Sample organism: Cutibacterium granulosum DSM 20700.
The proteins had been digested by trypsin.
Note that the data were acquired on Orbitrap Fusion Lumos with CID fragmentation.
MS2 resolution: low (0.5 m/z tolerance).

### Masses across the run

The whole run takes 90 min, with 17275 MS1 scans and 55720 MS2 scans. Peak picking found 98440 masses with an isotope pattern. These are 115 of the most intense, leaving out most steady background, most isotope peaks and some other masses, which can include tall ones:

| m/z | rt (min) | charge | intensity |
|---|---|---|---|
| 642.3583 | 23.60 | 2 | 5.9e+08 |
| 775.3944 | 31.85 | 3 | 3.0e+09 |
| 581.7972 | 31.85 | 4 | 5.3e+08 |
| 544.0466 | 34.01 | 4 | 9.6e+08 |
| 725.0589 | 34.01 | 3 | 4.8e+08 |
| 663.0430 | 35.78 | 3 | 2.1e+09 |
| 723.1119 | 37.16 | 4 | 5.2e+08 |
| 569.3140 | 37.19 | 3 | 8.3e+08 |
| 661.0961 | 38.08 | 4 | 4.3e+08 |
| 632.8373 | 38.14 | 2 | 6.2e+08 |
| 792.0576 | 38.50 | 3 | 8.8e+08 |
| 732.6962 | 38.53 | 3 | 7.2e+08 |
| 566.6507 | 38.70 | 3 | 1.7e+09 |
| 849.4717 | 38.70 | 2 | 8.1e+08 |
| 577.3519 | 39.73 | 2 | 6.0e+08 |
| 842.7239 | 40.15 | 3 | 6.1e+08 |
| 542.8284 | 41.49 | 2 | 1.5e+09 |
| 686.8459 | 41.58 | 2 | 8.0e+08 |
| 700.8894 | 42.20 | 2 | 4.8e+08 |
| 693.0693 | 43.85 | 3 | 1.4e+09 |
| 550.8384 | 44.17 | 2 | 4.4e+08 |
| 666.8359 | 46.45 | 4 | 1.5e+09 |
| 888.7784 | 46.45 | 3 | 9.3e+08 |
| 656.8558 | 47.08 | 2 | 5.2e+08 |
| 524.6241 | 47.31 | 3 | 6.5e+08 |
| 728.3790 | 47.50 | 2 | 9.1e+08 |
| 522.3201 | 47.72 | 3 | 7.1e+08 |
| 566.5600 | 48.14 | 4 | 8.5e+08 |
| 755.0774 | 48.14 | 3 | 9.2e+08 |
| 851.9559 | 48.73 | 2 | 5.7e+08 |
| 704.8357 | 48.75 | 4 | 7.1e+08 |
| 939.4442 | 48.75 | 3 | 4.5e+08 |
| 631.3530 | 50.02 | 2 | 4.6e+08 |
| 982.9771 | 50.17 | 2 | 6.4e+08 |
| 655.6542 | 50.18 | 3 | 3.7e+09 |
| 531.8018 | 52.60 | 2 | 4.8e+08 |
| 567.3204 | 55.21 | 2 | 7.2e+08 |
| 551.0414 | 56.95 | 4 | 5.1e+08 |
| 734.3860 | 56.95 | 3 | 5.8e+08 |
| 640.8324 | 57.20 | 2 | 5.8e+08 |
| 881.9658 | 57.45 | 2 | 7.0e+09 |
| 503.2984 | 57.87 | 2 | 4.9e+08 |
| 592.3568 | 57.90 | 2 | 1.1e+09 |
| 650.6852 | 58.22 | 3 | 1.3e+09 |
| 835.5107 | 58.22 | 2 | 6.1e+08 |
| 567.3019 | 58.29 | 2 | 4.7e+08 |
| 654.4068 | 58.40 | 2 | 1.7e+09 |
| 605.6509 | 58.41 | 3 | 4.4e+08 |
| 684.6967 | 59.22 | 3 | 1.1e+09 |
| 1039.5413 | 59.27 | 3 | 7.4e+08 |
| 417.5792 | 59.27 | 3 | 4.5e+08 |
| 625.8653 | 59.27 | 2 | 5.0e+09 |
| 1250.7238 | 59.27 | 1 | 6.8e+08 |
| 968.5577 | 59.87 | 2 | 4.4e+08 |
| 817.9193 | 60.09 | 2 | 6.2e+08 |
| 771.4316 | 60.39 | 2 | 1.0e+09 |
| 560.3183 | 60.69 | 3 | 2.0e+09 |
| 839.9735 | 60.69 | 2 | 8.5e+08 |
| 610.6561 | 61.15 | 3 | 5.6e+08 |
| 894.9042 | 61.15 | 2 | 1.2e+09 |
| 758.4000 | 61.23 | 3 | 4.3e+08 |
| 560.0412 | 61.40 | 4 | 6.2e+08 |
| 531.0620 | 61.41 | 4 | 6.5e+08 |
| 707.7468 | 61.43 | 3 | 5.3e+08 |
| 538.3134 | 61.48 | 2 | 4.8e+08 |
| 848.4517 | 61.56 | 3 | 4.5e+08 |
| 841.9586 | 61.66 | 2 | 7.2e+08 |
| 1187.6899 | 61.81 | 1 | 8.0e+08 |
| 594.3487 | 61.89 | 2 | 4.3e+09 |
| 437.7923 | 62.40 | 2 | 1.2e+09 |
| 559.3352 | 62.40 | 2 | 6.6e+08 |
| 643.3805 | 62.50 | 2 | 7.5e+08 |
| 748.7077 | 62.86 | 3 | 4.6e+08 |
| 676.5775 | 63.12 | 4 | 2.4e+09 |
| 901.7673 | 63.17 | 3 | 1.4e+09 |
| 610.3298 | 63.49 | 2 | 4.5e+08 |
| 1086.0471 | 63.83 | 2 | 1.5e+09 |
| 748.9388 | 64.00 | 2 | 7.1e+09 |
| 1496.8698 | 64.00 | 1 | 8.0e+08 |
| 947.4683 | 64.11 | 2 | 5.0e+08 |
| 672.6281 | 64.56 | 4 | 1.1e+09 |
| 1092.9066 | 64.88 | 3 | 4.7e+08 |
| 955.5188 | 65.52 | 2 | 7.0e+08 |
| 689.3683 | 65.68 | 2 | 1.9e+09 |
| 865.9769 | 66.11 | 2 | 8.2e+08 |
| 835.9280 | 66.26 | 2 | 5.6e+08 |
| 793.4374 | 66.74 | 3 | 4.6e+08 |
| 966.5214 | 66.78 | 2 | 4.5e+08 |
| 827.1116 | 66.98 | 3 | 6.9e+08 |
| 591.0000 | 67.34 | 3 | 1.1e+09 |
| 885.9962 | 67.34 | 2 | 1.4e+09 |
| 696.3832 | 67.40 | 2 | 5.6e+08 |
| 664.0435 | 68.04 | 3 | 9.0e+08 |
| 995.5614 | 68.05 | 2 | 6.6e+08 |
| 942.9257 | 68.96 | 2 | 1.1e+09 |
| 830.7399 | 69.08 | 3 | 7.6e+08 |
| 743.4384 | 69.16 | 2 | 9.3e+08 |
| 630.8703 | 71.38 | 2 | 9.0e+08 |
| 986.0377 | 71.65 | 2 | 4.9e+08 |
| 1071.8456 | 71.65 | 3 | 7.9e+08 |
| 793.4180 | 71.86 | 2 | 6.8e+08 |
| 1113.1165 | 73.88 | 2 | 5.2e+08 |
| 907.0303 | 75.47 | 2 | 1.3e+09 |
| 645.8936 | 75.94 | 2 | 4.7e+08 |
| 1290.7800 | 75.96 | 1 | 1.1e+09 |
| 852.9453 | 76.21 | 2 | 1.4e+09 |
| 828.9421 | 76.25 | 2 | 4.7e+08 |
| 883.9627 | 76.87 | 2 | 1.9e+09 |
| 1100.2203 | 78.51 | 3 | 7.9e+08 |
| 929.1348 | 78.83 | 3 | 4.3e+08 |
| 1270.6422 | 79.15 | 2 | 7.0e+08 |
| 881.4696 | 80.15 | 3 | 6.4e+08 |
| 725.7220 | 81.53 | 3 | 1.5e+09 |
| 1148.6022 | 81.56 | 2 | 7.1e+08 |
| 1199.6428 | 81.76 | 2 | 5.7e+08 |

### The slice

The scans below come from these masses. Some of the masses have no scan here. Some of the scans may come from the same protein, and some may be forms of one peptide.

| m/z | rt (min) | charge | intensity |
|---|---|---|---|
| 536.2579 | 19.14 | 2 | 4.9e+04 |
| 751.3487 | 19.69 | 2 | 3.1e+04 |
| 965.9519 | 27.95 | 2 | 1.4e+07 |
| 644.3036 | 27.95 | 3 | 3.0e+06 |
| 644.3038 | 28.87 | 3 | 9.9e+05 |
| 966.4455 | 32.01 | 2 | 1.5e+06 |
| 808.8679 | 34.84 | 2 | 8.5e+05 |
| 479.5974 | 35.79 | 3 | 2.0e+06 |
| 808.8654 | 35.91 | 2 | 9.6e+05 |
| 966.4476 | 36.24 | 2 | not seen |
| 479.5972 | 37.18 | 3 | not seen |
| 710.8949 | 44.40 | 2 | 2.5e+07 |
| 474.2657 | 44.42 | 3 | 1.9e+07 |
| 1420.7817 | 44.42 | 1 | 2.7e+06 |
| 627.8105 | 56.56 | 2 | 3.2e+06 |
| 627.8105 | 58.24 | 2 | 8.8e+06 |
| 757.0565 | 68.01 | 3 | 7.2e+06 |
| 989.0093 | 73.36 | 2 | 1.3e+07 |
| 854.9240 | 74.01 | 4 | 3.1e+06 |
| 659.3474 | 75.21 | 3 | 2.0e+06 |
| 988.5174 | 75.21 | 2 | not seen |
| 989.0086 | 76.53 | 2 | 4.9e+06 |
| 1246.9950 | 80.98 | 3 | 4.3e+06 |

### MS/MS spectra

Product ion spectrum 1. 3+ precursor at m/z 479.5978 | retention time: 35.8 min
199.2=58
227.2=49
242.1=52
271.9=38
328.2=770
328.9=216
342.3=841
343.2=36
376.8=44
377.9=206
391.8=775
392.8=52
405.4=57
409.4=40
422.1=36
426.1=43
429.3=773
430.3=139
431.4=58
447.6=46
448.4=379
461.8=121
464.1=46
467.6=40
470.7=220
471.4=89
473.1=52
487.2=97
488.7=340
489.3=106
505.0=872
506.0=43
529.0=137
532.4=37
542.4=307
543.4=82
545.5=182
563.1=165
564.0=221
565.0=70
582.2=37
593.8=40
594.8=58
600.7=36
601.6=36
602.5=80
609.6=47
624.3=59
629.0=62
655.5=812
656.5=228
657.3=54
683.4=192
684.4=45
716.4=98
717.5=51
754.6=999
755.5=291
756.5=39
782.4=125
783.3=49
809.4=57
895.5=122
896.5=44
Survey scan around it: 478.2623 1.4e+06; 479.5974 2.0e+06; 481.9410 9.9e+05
Shortlist: {"AHM(ox)MPVVLLPQGK": "possible, 45%", "AHMM(ox)PVVLLPQGK": "possible, 45%"}
Matched peaks (first sequence): 328.2 a3 or y6++, 342.3 b6++, 377.9 y7++, 391.8 b7++, 429.3 y4, 430.3 y4 iso1, 448.4 b8++, 487.2 b4, 505.0 b9++, 542.4 y5, 543.4 y5 iso1, 655.5 y6, 656.5 y6 iso1, 683.4 b6, 684.4 b6 iso1, 754.6 y7, 755.5 y7 iso1, 782.4 b7, 783.3 b7 iso1, 895.5 b8, 896.5 b8 iso1

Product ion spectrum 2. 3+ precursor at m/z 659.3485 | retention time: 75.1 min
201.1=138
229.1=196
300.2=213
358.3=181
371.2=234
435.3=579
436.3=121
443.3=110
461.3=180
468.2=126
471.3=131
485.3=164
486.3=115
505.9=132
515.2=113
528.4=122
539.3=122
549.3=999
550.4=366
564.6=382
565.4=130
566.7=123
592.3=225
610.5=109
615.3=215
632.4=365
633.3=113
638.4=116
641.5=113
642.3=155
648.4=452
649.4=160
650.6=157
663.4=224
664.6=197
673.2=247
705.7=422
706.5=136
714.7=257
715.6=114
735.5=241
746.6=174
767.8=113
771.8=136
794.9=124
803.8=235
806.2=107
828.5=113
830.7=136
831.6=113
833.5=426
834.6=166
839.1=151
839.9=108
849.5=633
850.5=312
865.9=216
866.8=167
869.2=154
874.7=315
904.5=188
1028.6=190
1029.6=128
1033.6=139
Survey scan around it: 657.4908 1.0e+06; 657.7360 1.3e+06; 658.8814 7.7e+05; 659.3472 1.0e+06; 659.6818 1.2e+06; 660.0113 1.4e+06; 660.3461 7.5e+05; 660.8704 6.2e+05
Shortlist: {"DLAANFPVSLVNSVNPYR": "confident, 99%"}
Matched peaks: 201.1 a2, 229.1 b2, 300.2 b3, 371.2 b4, 435.3 y3, 436.3 y3 iso1, 468.2 b5-NH3, 485.3 b5, 549.3 y4, 550.4 y4 iso1, 564.6 b11++, 615.3 b6-NH3 or y11-H2O++, 632.4 b6, 633.3 b6 iso1, 648.4 y5, 649.4 y5 iso1, 673.2 y12++, 705.7 b14-H2O++, 714.7 b14++, 735.5 y6, 746.6 y13++, 803.8 y14++, 828.5 b8, 839.1 y15++, 849.5 y7, 850.5 y7 iso1, 874.7 y16++, 1028.6 b10, 1029.6 b10 iso1

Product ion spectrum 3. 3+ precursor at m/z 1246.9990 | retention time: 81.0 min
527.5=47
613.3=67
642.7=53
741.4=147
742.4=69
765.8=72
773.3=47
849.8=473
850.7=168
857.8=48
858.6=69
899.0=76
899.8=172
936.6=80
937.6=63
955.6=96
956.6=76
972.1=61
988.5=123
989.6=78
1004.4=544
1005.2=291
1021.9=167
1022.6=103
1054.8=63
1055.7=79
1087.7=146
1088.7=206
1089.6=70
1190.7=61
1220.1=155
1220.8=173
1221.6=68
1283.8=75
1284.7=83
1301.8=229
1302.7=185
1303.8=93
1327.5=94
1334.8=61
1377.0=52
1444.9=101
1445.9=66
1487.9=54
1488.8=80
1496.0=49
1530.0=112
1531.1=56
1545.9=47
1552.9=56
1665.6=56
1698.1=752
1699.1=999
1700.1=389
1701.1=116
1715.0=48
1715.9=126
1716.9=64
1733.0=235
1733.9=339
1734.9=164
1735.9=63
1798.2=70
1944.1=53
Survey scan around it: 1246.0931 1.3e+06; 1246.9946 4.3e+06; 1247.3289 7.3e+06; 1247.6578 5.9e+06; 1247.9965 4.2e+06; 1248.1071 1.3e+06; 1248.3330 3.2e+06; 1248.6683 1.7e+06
Shortlist: {"MPMEGIDTIVTLGEGSTPLVPAPVLGQVLDAEVYVK": "probable, 90%"}
Matched peaks: 765.8 y14++, 849.8 y16++, 936.6 y8, 955.6 y18++, 972.1 b19++, 988.5 b9, 989.6 b9 iso1, 1004.4 y19++, 1021.9 b20++, 1054.8 y20++, 1087.7 b10, 1220.1 y24++, 1220.8 y11, 1221.6 y11 iso1, 1283.8 b12-H2O, 1284.7 b12-NH3, 1301.8 b12, 1302.7 b12 iso1, 1487.9 b14, 1530.0 y14, 1531.1 y14 iso1, 1698.1 y16, 1715.0 b17-H2O, 1715.9 b17-NH3, 1716.9 b17-NH3 iso1, 1733.0 b17

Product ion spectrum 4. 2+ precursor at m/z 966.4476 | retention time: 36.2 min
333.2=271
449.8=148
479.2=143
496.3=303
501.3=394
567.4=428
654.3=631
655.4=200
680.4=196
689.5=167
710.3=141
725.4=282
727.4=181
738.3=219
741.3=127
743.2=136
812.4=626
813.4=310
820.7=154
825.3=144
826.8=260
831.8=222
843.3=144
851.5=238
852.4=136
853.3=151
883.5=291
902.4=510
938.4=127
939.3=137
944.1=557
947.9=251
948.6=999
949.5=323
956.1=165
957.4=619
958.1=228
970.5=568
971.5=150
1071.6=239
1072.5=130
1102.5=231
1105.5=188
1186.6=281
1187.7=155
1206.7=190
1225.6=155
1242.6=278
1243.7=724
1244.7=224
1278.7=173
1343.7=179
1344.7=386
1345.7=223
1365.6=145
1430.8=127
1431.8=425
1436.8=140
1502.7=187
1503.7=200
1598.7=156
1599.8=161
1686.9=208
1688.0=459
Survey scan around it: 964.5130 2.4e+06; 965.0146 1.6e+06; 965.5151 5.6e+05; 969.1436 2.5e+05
Shortlist: {"AVVC(cam)ASTGN(deam)TSASASAYASR": "probable, 95%"}
Matched peaks: 333.2 y3, 479.2 y4-NH3, 496.3 y4, 501.3 b5, 567.4 y5, 654.3 y6, 655.4 y6 iso1, 689.5 b7, 725.4 y7, 812.4 y8, 813.4 y8 iso1, 843.3 b9-H2O, 883.5 y9, 957.4 precursor-H2O++, 970.5 y10, 971.5 y10 iso1, 1071.6 y11, 1072.5 y11 iso1, 1102.5 b12-H2O, 1186.6 y12, 1187.7 y12 iso1, 1225.6 y13-H2O, 1243.7 y13, 1244.7 y13 iso1, 1278.7 b14, 1344.7 y14, 1345.7 y14 iso1, 1365.6 b15, 1431.8 y15, 1436.8 b16, 1502.7 y16, 1503.7 y16 iso1

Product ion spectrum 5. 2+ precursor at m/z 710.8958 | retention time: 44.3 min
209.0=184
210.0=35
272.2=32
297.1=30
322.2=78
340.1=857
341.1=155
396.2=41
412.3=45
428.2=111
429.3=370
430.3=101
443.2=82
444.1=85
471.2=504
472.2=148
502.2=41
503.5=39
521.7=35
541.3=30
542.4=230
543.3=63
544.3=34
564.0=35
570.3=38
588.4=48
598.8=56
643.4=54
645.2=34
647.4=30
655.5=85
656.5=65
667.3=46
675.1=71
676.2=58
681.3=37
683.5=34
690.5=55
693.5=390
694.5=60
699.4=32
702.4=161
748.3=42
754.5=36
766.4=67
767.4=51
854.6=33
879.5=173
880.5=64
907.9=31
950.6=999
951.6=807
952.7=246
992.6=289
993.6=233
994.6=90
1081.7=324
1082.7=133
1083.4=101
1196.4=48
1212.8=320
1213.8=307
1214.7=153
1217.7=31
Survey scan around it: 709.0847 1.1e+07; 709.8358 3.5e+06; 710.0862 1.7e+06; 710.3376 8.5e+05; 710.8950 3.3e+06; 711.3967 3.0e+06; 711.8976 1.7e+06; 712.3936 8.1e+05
Shortlist: {"AHMMPVVLLPQGK": "confident, 99%"}
Matched peaks: 209.0 b2, 322.2 b3-H2O, 340.1 b3, 412.3 y4-NH3, 429.3 y4, 430.3 y4 iso1, 443.2 a4, 471.2 b4, 472.2 b4 iso1, 542.4 y5, 543.3 y5 iso1, 655.5 y6, 667.3 b6, 754.5 y7, 766.4 b7, 879.5 b8, 880.5 b8 iso1, 950.6 y9, 992.6 b9, 993.6 b9 iso1, 1081.7 y10, 1082.7 y10 iso1, 1212.8 y11, 1213.8 y11 iso1, 1217.7 b11

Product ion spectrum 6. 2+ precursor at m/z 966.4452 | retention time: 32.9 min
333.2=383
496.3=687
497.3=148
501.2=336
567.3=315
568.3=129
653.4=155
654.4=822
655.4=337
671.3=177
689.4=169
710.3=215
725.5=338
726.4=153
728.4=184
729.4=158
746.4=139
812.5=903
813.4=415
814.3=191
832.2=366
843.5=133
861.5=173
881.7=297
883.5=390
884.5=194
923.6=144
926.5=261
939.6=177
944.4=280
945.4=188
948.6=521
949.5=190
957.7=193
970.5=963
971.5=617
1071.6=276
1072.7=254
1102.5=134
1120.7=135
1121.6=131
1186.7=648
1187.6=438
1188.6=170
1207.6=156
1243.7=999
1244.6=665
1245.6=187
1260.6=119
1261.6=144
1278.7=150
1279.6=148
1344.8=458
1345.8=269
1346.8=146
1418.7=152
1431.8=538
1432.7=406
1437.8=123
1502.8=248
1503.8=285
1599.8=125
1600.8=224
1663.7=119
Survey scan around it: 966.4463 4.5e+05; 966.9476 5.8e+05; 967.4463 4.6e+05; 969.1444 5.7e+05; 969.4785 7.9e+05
Same precursor as scan 4, but 3 min earlier. Recurring here: scan 4's y9, y10, y11, y12, y13, y14, y15 and y16.
Shortlist: {"AVVC(cam)ASTGN(deam)TSASASAYASR": "confident, 98%"}
Matched peaks: 333.2 y3, 496.3 y4, 497.3 y4 iso1, 501.2 b5, 567.3 y5, 568.3 y5 iso1, 654.4 y6, 655.4 y6 iso1, 689.4 b7, 725.5 y7, 726.4 y7 iso1, 728.4 b8-H2O, 746.4 b8, 812.5 y8, 813.4 y8 iso1, 832.2 y17++, 843.5 b9-H2O, 861.5 b9, 881.7 y18++, 883.5 y9, 884.5 y9 iso1, 944.4 b10-H2O, 945.4 b10-H2O iso1, 957.7 precursor-H2O++, 970.5 y10, 971.5 y10 iso1, 1071.6 y11, 1102.5 b12-H2O, 1120.7 b12, 1186.7 y12, 1187.6 y12 iso1, 1207.6 b13, 1243.7 y13, 1244.6 y13 iso1, 1260.6 b14-H2O, 1261.6 b14-NH3, 1278.7 b14, 1279.6 b14 iso1, 1344.8 y14, 1345.8 y14 iso1, 1418.7 b16-H2O, 1431.8 y15, 1432.7 y15 iso1, 1502.8 y16, 1503.8 y16 iso1, 1599.8 b17

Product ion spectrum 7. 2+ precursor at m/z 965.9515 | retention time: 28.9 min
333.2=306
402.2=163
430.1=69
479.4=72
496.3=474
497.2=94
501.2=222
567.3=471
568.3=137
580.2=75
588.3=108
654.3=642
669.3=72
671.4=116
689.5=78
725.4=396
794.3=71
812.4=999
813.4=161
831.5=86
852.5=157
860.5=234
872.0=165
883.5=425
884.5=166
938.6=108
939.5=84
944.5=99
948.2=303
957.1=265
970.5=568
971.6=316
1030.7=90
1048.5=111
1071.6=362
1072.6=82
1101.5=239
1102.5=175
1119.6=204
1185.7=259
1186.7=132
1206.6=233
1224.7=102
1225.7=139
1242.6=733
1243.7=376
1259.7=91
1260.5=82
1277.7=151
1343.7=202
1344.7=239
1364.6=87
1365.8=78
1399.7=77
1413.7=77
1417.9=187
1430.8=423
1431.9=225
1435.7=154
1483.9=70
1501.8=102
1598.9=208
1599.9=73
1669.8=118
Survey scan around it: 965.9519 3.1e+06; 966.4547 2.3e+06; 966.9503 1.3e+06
Against scan 6, this peptide measures about 0.99 Da lighter. Recurring here: that scan's y4, y5, y6, y7, y8, y9, y10 and y11.
Shortlist: {"AVVC(cam)ASTGNTSASASAYASR": "confident, 99%"}
Matched peaks: 333.2 y3, 402.2 a4, 430.1 b4, 479.4 y4-NH3, 496.3 y4, 497.2 y4 iso1, 501.2 b5, 567.3 y5, 568.3 y5 iso1, 588.3 b6, 654.3 y6, 671.4 b7-H2O, 689.5 b7, 725.4 y7, 794.3 y8-H2O, 812.4 y8, 813.4 y8 iso1, 831.5 y17++, 860.5 b9, 883.5 y9, 884.5 y9 iso1, 944.5 b10-NH3, 957.1 precursor-H2O++, 970.5 y10, 971.6 y10 iso1, 1030.7 b11-H2O, 1048.5 b11, 1071.6 y11, 1072.6 y11 iso1, 1101.5 b12-H2O, 1119.6 b12, 1185.7 y12, 1186.7 y12 iso1, 1206.6 b13, 1224.7 y13-H2O, 1242.6 y13, 1243.7 y13 iso1, 1259.7 b14-H2O, 1277.7 b14, 1343.7 y14, 1364.6 b15, 1413.7 y15-NH3, 1430.8 y15, 1431.9 y15 iso1, 1435.7 b16, 1483.9 y16-H2O, 1501.8 y16, 1598.9 b17, 1599.9 b17 iso1, 1669.8 b18

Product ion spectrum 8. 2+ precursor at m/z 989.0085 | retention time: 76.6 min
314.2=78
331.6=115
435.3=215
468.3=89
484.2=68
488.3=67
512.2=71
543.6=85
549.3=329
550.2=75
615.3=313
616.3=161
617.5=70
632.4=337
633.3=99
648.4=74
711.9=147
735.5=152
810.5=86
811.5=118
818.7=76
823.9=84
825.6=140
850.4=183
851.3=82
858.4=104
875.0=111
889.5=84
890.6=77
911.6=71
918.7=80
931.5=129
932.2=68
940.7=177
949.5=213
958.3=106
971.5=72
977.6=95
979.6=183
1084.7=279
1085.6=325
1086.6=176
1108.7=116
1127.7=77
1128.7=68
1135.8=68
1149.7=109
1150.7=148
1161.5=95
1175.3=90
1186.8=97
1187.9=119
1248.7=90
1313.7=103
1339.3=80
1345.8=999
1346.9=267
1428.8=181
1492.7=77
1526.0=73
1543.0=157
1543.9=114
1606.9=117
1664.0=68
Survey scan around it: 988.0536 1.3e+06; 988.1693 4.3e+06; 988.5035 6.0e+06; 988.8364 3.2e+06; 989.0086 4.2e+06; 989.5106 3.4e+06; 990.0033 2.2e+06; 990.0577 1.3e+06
Against scan 2, the neutral mass is about 0.98 Da heavier. The peaks in common include scan 2's b6, y3, y4, y5, y6 and y16++.
Shortlist: {"DLAANFPVSLVN(deam)SVNPYR": "confident, 98%"}
Matched peaks: 435.3 y3, 468.3 b5-NH3, 549.3 y4, 550.2 y4 iso1, 615.3 b6-NH3, 616.3 b6-NH3 iso1, 632.4 b6, 633.3 b6 iso1, 648.4 y5, 735.5 y6, 810.5 b8-H2O, 811.5 b8-NH3, 850.4 y7, 851.3 y7 iso1, 875.0 y16++, 931.5 y8-H2O or y17++, 949.5 y8, 1127.7 b11, 1128.7 b11 iso1, 1149.7 y10, 1248.7 y11, 1345.8 y12, 1346.9 y12 iso1, 1428.8 b14, 1543.0 b15, 1543.9 b15 iso1, 1606.9 y14

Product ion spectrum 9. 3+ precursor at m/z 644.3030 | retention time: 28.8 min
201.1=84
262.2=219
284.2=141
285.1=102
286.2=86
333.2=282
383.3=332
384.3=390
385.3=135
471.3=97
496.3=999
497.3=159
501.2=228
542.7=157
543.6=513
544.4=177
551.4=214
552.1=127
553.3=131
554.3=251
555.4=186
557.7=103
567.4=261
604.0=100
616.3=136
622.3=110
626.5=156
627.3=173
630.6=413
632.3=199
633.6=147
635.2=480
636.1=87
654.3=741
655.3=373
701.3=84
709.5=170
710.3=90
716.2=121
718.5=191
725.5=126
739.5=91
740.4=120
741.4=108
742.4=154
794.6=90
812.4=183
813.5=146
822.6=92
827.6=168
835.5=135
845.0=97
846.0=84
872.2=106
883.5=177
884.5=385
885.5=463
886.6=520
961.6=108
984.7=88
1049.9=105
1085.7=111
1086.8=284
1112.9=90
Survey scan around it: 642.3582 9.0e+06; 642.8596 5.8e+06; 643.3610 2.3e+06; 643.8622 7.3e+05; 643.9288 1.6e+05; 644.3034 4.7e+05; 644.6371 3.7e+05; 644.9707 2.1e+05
Same neutral mass as scan 7, in a different charge state and at about the same time. Recurring here: scan 7's b5, y3, y4, y5, y6, y7, y8 and y9.
Shortlist: {"AVVC(cam)ASTGNTSASASAYASR": "confident, 99%"}
Matched peaks: 262.2 y2, 284.2 y5++, 333.2 y3, 496.3 y4, 497.3 y4 iso1, 501.2 b5, 551.4 b12-H2O++, 567.4 y5, 604.0 b13++, 630.6 b14-H2O++, 654.3 y6, 655.3 y6 iso1, 709.5 b16-H2O++, 718.5 b16++, 725.5 y7, 812.4 y8, 835.5 b18++, 883.5 y9, 961.6 b10

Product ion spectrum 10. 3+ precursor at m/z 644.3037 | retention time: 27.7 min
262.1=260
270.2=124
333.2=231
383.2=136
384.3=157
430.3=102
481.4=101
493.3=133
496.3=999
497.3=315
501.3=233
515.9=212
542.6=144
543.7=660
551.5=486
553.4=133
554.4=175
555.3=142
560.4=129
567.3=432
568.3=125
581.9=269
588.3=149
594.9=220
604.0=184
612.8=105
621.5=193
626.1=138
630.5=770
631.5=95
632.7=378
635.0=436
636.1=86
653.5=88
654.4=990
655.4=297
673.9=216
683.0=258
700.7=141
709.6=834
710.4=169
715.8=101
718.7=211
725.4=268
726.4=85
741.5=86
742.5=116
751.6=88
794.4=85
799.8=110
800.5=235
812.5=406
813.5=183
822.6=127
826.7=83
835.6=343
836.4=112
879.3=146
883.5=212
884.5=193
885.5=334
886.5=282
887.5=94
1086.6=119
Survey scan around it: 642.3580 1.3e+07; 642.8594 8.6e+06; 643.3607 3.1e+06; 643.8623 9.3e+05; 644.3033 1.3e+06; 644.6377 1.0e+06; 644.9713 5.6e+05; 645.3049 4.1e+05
The same neutral mass as scan 7, at another charge. Shared peaks include scan 7's b6, y3, y4, y5, y6, y7, y8 and y9.
Shortlist: {"AVVC(cam)ASTGNTSASASAYASR": "confident, 99%"}
Matched peaks: 262.1 y2, 270.2 b3, 333.2 y3, 430.3 b4, 481.4 b10++, 496.3 y4, 497.3 y4 iso1, 501.3 b5, 551.5 b12-H2O++, 560.4 b12++, 567.3 y5, 568.3 y5 iso1, 588.3 b6, 604.0 b13++, 630.5 b14-H2O++, 654.4 y6, 655.4 y6 iso1, 683.0 b15++, 709.6 b16-H2O++, 715.8 y15++, 725.4 y7, 726.4 y7 iso1, 751.6 y16++, 794.4 y8-H2O, 799.8 b17++, 812.5 y8, 813.5 y8 iso1, 835.6 b18++, 883.5 y9

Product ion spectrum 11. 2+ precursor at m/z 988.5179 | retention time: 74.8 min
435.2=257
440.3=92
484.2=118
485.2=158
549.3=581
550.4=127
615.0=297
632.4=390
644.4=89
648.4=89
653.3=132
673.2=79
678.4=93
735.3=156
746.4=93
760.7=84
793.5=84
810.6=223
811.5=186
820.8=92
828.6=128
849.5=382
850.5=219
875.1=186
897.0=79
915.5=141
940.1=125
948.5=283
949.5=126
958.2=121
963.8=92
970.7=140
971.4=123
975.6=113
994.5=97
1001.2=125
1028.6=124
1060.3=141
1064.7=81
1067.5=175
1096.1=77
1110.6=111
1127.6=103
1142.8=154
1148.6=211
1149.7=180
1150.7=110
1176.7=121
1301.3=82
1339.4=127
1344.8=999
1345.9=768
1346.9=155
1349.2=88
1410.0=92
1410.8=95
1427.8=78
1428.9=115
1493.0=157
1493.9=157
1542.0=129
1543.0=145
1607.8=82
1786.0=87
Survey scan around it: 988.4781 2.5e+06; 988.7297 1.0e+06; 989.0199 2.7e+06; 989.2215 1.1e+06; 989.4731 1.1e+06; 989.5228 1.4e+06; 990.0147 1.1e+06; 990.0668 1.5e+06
Same neutral mass as scan 2, in a different charge state and at about the same time. Shared peaks include scan 2's b10, y3, y4, y5, y6, y7, y12++ and y13++.
Shortlist: {"DLAANFPVSLVNSVNPYR": "confident, 99%"}
Matched peaks: 435.2 y3, 485.2 b5, 549.3 y4, 550.4 y4 iso1, 632.4 b6, 648.4 y5, 673.2 y12++, 735.3 y6, 746.4 y13++, 828.6 b8, 849.5 y7, 850.5 y7 iso1, 915.5 b9, 948.5 y8, 949.5 y8 iso1, 1028.6 b10, 1110.6 b11-NH3, 1127.6 b11, 1148.6 y10, 1149.7 y10 iso1, 1344.8 y12, 1345.9 y12 iso1, 1410.8 b14-NH3, 1427.8 b14

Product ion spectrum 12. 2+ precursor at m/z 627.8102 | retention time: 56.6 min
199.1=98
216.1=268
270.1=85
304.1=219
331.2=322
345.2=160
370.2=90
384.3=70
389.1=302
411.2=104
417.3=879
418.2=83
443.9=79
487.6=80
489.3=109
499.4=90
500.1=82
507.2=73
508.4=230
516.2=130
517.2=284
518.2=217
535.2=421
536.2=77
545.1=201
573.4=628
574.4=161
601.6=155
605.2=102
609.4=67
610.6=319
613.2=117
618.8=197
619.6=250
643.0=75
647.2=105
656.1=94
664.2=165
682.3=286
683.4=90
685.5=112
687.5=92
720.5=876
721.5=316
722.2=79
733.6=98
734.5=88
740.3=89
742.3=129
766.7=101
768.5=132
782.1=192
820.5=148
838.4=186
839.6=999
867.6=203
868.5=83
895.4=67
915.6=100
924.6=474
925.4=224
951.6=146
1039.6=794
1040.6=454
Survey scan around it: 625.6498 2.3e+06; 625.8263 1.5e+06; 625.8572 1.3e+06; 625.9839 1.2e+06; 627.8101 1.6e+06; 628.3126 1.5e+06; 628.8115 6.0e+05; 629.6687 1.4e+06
Shortlist: {"SQN(deam)GFFGVIER": "confident, 99%"}
Matched peaks: 199.1 b2-NH3, 216.1 b2, 304.1 y2, 331.2 b3, 370.2 b4-H2O, 417.3 y3, 418.2 y3 iso1, 507.2 a5, 516.2 y4, 517.2 b5-H2O, 535.2 b5, 536.2 b5 iso1, 573.4 y5, 574.4 y5 iso1, 618.8 precursor-H2O++, 664.2 b6-H2O, 682.3 b6, 683.4 b6 iso1, 720.5 y6, 721.5 y6 iso1, 838.4 b8, 867.6 y7, 868.5 y7 iso1, 924.6 y8, 925.4 y8 iso1, 951.6 b9, 1039.6 y9, 1040.6 y9 iso1

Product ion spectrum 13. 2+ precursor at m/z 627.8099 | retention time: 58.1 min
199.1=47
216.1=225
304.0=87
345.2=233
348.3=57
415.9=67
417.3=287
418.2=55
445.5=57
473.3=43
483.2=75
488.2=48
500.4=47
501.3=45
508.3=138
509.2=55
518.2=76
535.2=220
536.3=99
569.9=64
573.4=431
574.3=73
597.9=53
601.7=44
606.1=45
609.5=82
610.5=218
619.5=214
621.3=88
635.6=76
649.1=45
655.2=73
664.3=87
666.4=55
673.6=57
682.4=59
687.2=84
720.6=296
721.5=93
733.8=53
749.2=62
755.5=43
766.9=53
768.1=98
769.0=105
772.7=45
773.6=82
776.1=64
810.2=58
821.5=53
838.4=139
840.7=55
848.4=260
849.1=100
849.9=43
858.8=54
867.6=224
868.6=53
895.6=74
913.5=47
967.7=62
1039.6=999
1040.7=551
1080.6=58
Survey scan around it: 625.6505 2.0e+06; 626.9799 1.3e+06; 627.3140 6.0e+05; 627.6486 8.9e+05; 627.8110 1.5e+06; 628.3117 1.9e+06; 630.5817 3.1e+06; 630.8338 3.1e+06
Same precursor as scan 12, but 2 min later. Recurring here: scan 12's b5, b6, b8, y3, y5, y6, y7 and y9.
Shortlist: {"SQN(deam)GFFGVIER": "confident, 98%"}
Matched peaks: 199.1 b2-NH3, 216.1 b2, 417.3 y3, 418.2 y3 iso1, 518.2 b5-NH3, 535.2 b5, 536.3 b5 iso1, 573.4 y5, 574.3 y5 iso1, 664.3 b6-H2O, 682.4 b6, 720.6 y6, 721.5 y6 iso1, 821.5 b8-NH3, 838.4 b8, 867.6 y7, 868.6 y7 iso1, 1039.6 y9, 1040.7 y9 iso1, 1080.6 b10

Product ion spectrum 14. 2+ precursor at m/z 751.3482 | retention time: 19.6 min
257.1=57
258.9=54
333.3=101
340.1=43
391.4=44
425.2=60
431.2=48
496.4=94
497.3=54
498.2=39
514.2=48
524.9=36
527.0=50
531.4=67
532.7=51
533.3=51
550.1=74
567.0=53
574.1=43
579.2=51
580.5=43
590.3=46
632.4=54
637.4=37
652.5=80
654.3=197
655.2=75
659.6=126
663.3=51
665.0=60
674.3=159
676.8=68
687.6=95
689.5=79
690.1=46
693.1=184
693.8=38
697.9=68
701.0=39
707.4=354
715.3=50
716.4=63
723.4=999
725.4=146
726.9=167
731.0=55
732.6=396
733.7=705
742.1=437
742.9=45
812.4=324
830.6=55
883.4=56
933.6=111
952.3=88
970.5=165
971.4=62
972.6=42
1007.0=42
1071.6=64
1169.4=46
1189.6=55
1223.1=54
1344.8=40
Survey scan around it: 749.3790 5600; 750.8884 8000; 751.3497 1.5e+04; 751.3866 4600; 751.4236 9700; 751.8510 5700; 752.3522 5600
Relative to scan 9, the neutral mass is about 429.21 Da lighter. Recurring here: scan 9's y3, y4, y6, y7, y8 and y9.
Shortlist: {"ASTGNTSASASAYASR": "confident, 99%"}
Matched peaks: 333.3 y3, 431.2 b5, 496.4 y4, 514.2 b6-H2O, 654.3 y6, 655.2 y6 iso1, 725.4 y7, 742.1 precursor-H2O++, 812.4 y8, 883.4 y9, 970.5 y10, 971.4 y10 iso1, 1071.6 y11, 1169.4 b13

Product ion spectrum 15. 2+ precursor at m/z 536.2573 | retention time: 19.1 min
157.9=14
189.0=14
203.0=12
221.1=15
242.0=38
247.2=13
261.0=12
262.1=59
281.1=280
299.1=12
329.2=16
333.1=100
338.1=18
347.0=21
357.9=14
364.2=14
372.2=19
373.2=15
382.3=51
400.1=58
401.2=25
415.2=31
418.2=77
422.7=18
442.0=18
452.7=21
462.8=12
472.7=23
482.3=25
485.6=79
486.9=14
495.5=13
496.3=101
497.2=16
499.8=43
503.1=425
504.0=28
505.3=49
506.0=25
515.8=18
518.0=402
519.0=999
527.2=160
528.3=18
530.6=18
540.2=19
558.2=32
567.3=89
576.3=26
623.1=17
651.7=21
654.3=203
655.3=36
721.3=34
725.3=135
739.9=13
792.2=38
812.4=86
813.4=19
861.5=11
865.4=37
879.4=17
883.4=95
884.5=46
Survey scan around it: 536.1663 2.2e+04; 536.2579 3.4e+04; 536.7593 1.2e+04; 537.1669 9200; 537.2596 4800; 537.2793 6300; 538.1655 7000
Relative to scan 14, the neutral mass is about 430.18 Da lighter. The peaks in common include that scan's y3, y4, y6, y7, y8 and y9.
Shortlist: {"TSASASAYASR": "confident, 99%"}
Matched peaks: 242.0 b3-H2O, 262.1 y2, 333.1 y3, 347.0 b4, 400.1 b5-H2O, 418.2 b5, 496.3 y4, 497.2 y4 iso1, 505.3 b6, 527.2 precursor-H2O++, 558.2 b7-H2O, 567.3 y5, 576.3 b7, 654.3 y6, 655.3 y6 iso1, 721.3 b8-H2O, 725.3 y7, 812.4 y8, 813.4 y8 iso1, 865.4 y9-H2O, 883.4 y9, 884.5 y9 iso1

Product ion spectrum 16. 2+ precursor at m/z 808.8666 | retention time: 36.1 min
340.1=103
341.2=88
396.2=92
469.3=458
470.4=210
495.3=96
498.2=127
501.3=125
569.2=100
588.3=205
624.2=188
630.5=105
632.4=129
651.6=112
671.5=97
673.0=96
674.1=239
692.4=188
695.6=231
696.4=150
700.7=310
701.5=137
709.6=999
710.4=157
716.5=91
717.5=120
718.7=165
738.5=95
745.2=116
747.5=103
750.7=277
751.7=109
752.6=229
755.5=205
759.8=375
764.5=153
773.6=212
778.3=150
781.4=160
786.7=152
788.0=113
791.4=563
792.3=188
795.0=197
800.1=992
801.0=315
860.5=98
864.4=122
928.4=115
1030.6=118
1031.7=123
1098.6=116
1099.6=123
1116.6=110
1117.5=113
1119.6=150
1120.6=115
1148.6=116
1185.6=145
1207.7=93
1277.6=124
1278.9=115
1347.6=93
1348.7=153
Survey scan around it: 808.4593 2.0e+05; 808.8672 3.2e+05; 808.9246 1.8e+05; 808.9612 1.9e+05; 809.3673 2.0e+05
Compared with scan 9, this peptide measures about 314.17 Da lighter. Shared peaks include scan 9's b5. Shifted by that mass: scan 9's y6 to 340.1 (y3 here), y8 to 498.2 (y5 here), y9 to 569.2 (y6 here).
Shortlist: {"AVVC(cam)ASTGNTSASASAY": "confident, 99%"}
Matched peaks: 340.1 y3, 498.2 y5, 501.3 b5, 569.2 y6, 588.3 b6, 671.5 b7-H2O, 800.1 precursor-H2O++, 860.5 b9, 928.4 y10, 1030.6 b11-H2O, 1116.6 y12, 1119.6 b12, 1120.6 b12 iso1, 1277.6 b14, 1347.6 y14 or b15-NH3

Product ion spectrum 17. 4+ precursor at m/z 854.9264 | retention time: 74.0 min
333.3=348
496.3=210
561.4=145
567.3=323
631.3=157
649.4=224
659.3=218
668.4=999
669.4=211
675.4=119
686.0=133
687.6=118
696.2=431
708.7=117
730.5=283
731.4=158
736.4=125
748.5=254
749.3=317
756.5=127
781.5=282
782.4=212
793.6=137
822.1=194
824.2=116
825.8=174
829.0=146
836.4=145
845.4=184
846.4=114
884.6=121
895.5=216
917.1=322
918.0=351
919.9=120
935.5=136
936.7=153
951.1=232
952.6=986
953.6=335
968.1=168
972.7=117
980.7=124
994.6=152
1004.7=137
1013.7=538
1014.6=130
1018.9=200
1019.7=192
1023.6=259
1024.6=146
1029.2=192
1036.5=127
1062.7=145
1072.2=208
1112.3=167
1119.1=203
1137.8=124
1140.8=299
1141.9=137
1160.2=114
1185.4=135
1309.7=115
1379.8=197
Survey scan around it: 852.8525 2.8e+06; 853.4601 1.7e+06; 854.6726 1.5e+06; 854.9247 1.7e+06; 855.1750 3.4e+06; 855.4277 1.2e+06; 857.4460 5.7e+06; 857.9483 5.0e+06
Shortlist: {"TASFEIVDC(cam)LGDAPDIHALPVGNAGNITAYWK selected as M+1": "probable, 85%", "none of these": "unlikely, 15%"}
Matched peaks: 333.3 y2, 496.3 y3, 567.3 y4, 631.3 b6-H2O, 649.4 b6, 668.4 y5, 669.4 y5 iso1, 696.2 y13++, 730.5 b7-H2O, 731.4 b7-H2O iso1, 748.5 b7, 781.5 y6, 895.5 y7, 935.5 y8-NH3, 952.6 y8, 953.6 y8 iso1, 1004.7 b19-H2O++, 1013.7 b19++, 1023.6 y9, 1024.6 y9 iso1, 1112.3 y21++, 1140.8 y22++

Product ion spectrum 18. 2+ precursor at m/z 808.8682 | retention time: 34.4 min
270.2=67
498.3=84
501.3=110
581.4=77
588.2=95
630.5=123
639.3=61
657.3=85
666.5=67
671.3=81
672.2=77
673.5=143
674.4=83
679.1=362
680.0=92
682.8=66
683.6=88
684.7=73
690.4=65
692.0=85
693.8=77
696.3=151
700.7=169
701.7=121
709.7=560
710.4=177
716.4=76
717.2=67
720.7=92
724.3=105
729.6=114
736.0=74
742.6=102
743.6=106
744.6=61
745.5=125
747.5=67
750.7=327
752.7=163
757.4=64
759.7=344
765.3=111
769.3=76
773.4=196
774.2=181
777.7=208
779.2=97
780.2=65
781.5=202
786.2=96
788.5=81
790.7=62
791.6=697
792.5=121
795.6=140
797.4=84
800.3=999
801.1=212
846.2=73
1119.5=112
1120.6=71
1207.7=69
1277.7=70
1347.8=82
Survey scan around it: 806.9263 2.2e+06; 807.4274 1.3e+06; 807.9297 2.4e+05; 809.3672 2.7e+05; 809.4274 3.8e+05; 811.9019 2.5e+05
The same precursor as scan 16, but 2 min earlier. The peaks in common include scan 16's b5, b6, b12, b14 and y5.
Shortlist: {"AVVC(cam)ASTGNTSASASAY": "likely, 65%", "none of these": "unlikely, 35%"}
Matched peaks: 270.2 b3, 498.3 y5, 501.3 b5, 588.2 b6, 671.3 b7-H2O, 757.4 y8, 800.3 precursor-H2O++, 1119.5 b12, 1120.6 b12 iso1, 1277.7 b14, 1347.8 y14 or b15-NH3

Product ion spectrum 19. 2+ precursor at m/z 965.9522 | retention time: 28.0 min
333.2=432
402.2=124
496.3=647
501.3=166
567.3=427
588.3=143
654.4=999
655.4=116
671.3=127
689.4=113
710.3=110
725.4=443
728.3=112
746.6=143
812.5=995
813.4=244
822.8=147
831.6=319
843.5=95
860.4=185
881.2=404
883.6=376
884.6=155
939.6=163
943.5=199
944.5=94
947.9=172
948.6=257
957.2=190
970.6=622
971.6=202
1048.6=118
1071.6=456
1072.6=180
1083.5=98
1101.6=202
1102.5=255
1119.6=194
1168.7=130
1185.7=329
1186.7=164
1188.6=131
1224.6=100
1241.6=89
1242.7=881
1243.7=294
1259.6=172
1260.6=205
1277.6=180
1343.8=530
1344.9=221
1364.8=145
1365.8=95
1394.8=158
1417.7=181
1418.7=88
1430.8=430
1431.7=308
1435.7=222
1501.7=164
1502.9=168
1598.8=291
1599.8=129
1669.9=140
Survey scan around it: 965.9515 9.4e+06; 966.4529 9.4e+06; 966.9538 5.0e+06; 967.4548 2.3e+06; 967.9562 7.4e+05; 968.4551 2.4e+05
The same neutral mass as scan 10, in a different charge state and at about the same time. Recurring here: scan 10's b6, y3, y4, y5, y6, y7, y8 and y9.
Shortlist: {"AVVC(cam)ASTGNTSASASAYASR": "confident, 99%"}
Matched peaks: 333.2 y3, 402.2 a4, 496.3 y4, 501.3 b5, 567.3 y5, 588.3 b6, 654.4 y6, 655.4 y6 iso1, 671.3 b7-H2O, 689.4 b7, 725.4 y7, 728.3 b8-H2O, 812.5 y8, 813.4 y8 iso1, 831.6 y17++, 843.5 b9-NH3, 860.4 b9, 881.2 y18++, 883.6 y9, 884.6 y9 iso1, 943.5 b10-H2O, 957.2 precursor-H2O++, 970.6 y10, 971.6 y10 iso1, 1048.6 b11, 1071.6 y11, 1072.6 y11 iso1, 1101.6 b12-H2O, 1102.5 b12-NH3, 1119.6 b12, 1168.7 y12-NH3, 1185.7 y12, 1186.7 y12 iso1, 1188.6 b13-H2O, 1224.6 y13-H2O, 1242.7 y13, 1243.7 y13 iso1, 1259.6 b14-H2O, 1260.6 b14-NH3, 1277.6 b14, 1343.8 y14, 1344.9 y14 iso1, 1364.8 b15, 1365.8 b15 iso1, 1417.7 b16-H2O, 1430.8 y15, 1431.7 y15 iso1, 1435.7 b16, 1501.7 y16, 1502.9 y16 iso1, 1598.8 b17, 1599.8 b17 iso1, 1669.9 b18

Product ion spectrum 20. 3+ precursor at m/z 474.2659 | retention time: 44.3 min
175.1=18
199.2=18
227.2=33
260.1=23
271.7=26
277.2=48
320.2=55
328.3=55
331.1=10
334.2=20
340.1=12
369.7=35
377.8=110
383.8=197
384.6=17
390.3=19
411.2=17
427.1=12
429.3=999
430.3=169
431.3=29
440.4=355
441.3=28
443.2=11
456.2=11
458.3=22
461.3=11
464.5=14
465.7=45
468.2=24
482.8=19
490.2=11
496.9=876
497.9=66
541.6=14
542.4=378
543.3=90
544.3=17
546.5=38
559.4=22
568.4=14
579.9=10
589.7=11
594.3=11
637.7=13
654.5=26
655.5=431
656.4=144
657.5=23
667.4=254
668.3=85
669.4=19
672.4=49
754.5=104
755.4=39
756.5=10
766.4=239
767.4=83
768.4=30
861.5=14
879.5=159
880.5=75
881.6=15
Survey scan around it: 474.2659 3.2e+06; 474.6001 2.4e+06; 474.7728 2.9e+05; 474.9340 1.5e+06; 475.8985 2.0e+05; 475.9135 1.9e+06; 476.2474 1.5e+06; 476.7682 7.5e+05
The same neutral mass as scan 5, at another charge and at about the same time. Shared peaks include scan 5's b6, b7, b8, y4, y5, y6 and y7.
Shortlist: {"AHMMPVVLLPQGK": "confident, 99%"}
Matched peaks: 271.7 y5++, 328.3 y6++, 377.8 y7++, 383.8 b7++, 429.3 y4, 430.3 y4 iso1, 440.4 b8++, 496.9 b9++, 542.4 y5, 543.3 y5 iso1, 655.5 y6, 656.4 y6 iso1, 667.4 b6, 668.3 b6 iso1, 754.5 y7, 755.4 y7 iso1, 766.4 b7, 767.4 b7 iso1, 879.5 b8, 880.5 b8 iso1

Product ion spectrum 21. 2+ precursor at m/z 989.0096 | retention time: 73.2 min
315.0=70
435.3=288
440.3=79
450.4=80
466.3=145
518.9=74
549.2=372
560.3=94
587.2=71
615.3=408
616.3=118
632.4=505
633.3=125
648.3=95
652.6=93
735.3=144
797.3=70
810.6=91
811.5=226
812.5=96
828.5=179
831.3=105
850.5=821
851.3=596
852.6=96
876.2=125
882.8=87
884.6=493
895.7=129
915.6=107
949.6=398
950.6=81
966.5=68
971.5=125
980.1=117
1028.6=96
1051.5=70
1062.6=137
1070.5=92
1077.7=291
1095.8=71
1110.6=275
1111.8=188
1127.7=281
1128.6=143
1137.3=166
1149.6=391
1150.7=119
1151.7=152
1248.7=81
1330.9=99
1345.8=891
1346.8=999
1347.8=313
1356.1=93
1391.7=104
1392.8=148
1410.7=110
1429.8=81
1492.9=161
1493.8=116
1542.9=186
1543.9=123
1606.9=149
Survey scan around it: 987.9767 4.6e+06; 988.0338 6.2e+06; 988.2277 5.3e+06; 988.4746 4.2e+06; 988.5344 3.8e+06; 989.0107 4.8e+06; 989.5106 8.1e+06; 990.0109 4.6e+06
The same precursor as scan 8, but 3 min earlier. Shared peaks include that scan's y4, y6, y7, y8, y10, y11, y12 and y14.
Shortlist: {"DLAANFPVSLVN(deam)SVNPYR": "confident, 98%"}
Matched peaks: 435.3 y3, 549.2 y4, 615.3 b6-NH3, 616.3 b6-NH3 iso1, 632.4 b6, 633.3 b6 iso1, 735.3 y6, 810.6 b8-H2O, 811.5 b8-NH3, 812.5 b8-NH3 iso1, 828.5 b8, 850.5 y7, 915.6 b9, 949.6 y8, 950.6 y8 iso1, 980.1 precursor-H2O++, 1028.6 b10, 1062.6 y9, 1110.6 b11-NH3, 1127.7 b11, 1128.6 b11 iso1, 1149.6 y10, 1150.7 y10 iso1, 1248.7 y11, 1345.8 y12, 1410.7 b14-H2O, 1492.9 y13, 1493.8 y13 iso1, 1542.9 b15, 1543.9 b15 iso1, 1606.9 y14

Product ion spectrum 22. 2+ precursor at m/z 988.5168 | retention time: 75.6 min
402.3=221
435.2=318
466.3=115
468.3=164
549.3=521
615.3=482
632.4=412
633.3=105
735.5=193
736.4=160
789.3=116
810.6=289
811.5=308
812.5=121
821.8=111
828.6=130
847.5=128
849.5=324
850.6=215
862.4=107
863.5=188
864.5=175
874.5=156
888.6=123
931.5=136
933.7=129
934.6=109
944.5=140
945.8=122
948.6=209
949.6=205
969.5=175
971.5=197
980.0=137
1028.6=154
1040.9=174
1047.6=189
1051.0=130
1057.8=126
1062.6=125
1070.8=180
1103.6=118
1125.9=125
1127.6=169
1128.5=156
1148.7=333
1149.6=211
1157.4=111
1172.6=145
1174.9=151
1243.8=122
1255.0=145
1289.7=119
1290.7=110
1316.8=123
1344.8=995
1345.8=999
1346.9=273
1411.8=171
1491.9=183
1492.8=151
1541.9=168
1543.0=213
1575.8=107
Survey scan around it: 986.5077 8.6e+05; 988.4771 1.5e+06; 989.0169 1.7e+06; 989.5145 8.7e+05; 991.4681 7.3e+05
The same precursor as scan 11. Shared peaks include scan 11's b11, y3, y4, y6, y7, y8, y10 and y12.
Shortlist: {"DLAANFPVSLVNSVNPYR": "confident, 99%"}
Matched peaks: 435.2 y3, 468.3 b5-NH3, 549.3 y4, 615.3 b6-NH3, 632.4 b6, 633.3 b6 iso1, 735.5 y6, 810.6 b8-H2O, 811.5 b8-NH3, 812.5 b8-NH3 iso1, 828.6 b8, 849.5 y7, 850.6 y7 iso1, 874.5 y16++, 948.6 y8, 1028.6 b10, 1127.6 b11, 1148.7 y10, 1149.6 y10 iso1, 1344.8 y12, 1345.8 y12 iso1, 1491.9 y13, 1492.8 y13 iso1, 1541.9 b15

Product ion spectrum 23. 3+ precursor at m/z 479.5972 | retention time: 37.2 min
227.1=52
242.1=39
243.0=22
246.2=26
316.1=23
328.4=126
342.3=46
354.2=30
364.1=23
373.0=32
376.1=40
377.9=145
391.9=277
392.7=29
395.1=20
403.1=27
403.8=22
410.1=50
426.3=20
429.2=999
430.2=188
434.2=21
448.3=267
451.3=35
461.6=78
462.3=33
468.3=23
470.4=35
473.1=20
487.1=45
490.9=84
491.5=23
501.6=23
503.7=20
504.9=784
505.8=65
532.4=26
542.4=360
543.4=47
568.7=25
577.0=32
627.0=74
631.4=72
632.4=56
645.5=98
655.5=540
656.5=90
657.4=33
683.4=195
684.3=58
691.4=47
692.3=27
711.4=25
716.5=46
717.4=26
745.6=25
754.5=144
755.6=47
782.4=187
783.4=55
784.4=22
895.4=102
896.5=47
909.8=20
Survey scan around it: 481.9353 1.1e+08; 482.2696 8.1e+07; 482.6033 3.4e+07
Compared with scan 5, this peptide measures about 15.99 Da heavier. Shared peaks include that scan's y4, y5, y6 and y7. Moved by the same mass: scan 5's b6 to 683.4, b7 to 782.4, b8 to 895.4.
Shortlist: {"AHM(ox)MPVVLLPQGK": "possible, 50%", "AHMM(ox)PVVLLPQGK": "possible, 45%"}
Matched peaks (first sequence): 328.4 y6++, 342.3 b6++, 377.9 y7++, 391.9 b7++, 429.2 y4, 430.2 y4 iso1, 448.3 b8++, 504.9 b9++, 542.4 y5, 543.4 y5 iso1, 655.5 y6, 656.5 y6 iso1, 683.4 b6, 684.3 b6 iso1, 754.5 y7, 755.6 y7 iso1, 782.4 b7, 783.4 b7 iso1, 895.4 b8, 896.5 b8 iso1

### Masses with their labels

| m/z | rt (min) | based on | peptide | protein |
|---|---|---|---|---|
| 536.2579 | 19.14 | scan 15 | TSASASAYASR | Threonine synthase (U1FE72) |
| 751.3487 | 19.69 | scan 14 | ASTGNTSASASAYASR | Threonine synthase (U1FE72) |
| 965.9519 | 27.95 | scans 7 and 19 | AVVC(cam)ASTGNTSASASAYASR | Threonine synthase (U1FE72) |
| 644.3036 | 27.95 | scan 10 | AVVC(cam)ASTGNTSASASAYASR | Threonine synthase (U1FE72) |
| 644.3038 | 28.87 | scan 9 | AVVC(cam)ASTGNTSASASAYASR | Threonine synthase (U1FE72) |
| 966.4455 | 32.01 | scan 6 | AVVC(cam)ASTGN(deam)TSASASAYASR | Threonine synthase (U1FE72) |
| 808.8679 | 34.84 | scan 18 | AVVC(cam)ASTGNTSASASAY (uncertain) | Threonine synthase (U1FE72), if the peptide is right |
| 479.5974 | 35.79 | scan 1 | AHM(ox)MPVVLLPQGK (site uncertain) | Threonine synthase (U1FE72) |
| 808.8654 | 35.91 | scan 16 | AVVC(cam)ASTGNTSASASAY | Threonine synthase (U1FE72) |
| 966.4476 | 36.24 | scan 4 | AVVC(cam)ASTGN(deam)TSASASAYASR | Threonine synthase (U1FE72) |
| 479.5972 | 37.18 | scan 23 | AHM(ox)MPVVLLPQGK (site uncertain) | Threonine synthase (U1FE72) |
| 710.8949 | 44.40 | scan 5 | AHMMPVVLLPQGK | Threonine synthase (U1FE72) |
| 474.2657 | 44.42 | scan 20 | AHMMPVVLLPQGK | Threonine synthase (U1FE72) |
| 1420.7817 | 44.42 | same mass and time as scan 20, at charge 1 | AHMMPVVLLPQGK | Threonine synthase (U1FE72) |
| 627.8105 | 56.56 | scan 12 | SQN(deam)GFFGVIER | Threonine synthase (U1FE72) |
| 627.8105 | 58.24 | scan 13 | SQN(deam)GFFGVIER | Threonine synthase (U1FE72) |
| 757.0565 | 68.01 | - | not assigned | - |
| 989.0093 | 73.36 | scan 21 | DLAANFPVSLVN(deam)SVNPYR | Threonine synthase (U1FE72) |
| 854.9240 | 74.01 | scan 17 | TASFEIVDC(cam)LGDAPDIHALPVGNAGNITAYWK selected as M+1 | Threonine synthase (U1FE72) |
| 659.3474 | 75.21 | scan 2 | DLAANFPVSLVNSVNPYR | Threonine synthase (U1FE72) |
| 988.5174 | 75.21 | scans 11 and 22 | DLAANFPVSLVNSVNPYR | Threonine synthase (U1FE72) |
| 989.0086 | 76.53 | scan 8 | DLAANFPVSLVN(deam)SVNPYR | Threonine synthase (U1FE72) |
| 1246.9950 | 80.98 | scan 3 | MPMEGIDTIVTLGEGSTPLVPAPVLGQVLDAEVYVK | Threonine synthase (U1FE72) |

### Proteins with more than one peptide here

- Scans 1, 2, 3, 4, 5, 6, 7, 8, 9, 10, 11, 12, 13, 14, 15, 16, 17, 19, 20, 21, 22 and 23: 9 peptides of Threonine synthase (H641_02028, U1FE72). These scans cover residues 2-12, 17-52, 81-113, 145-162 and 168-199 of its 355 residues. Scan 18 may belong here too.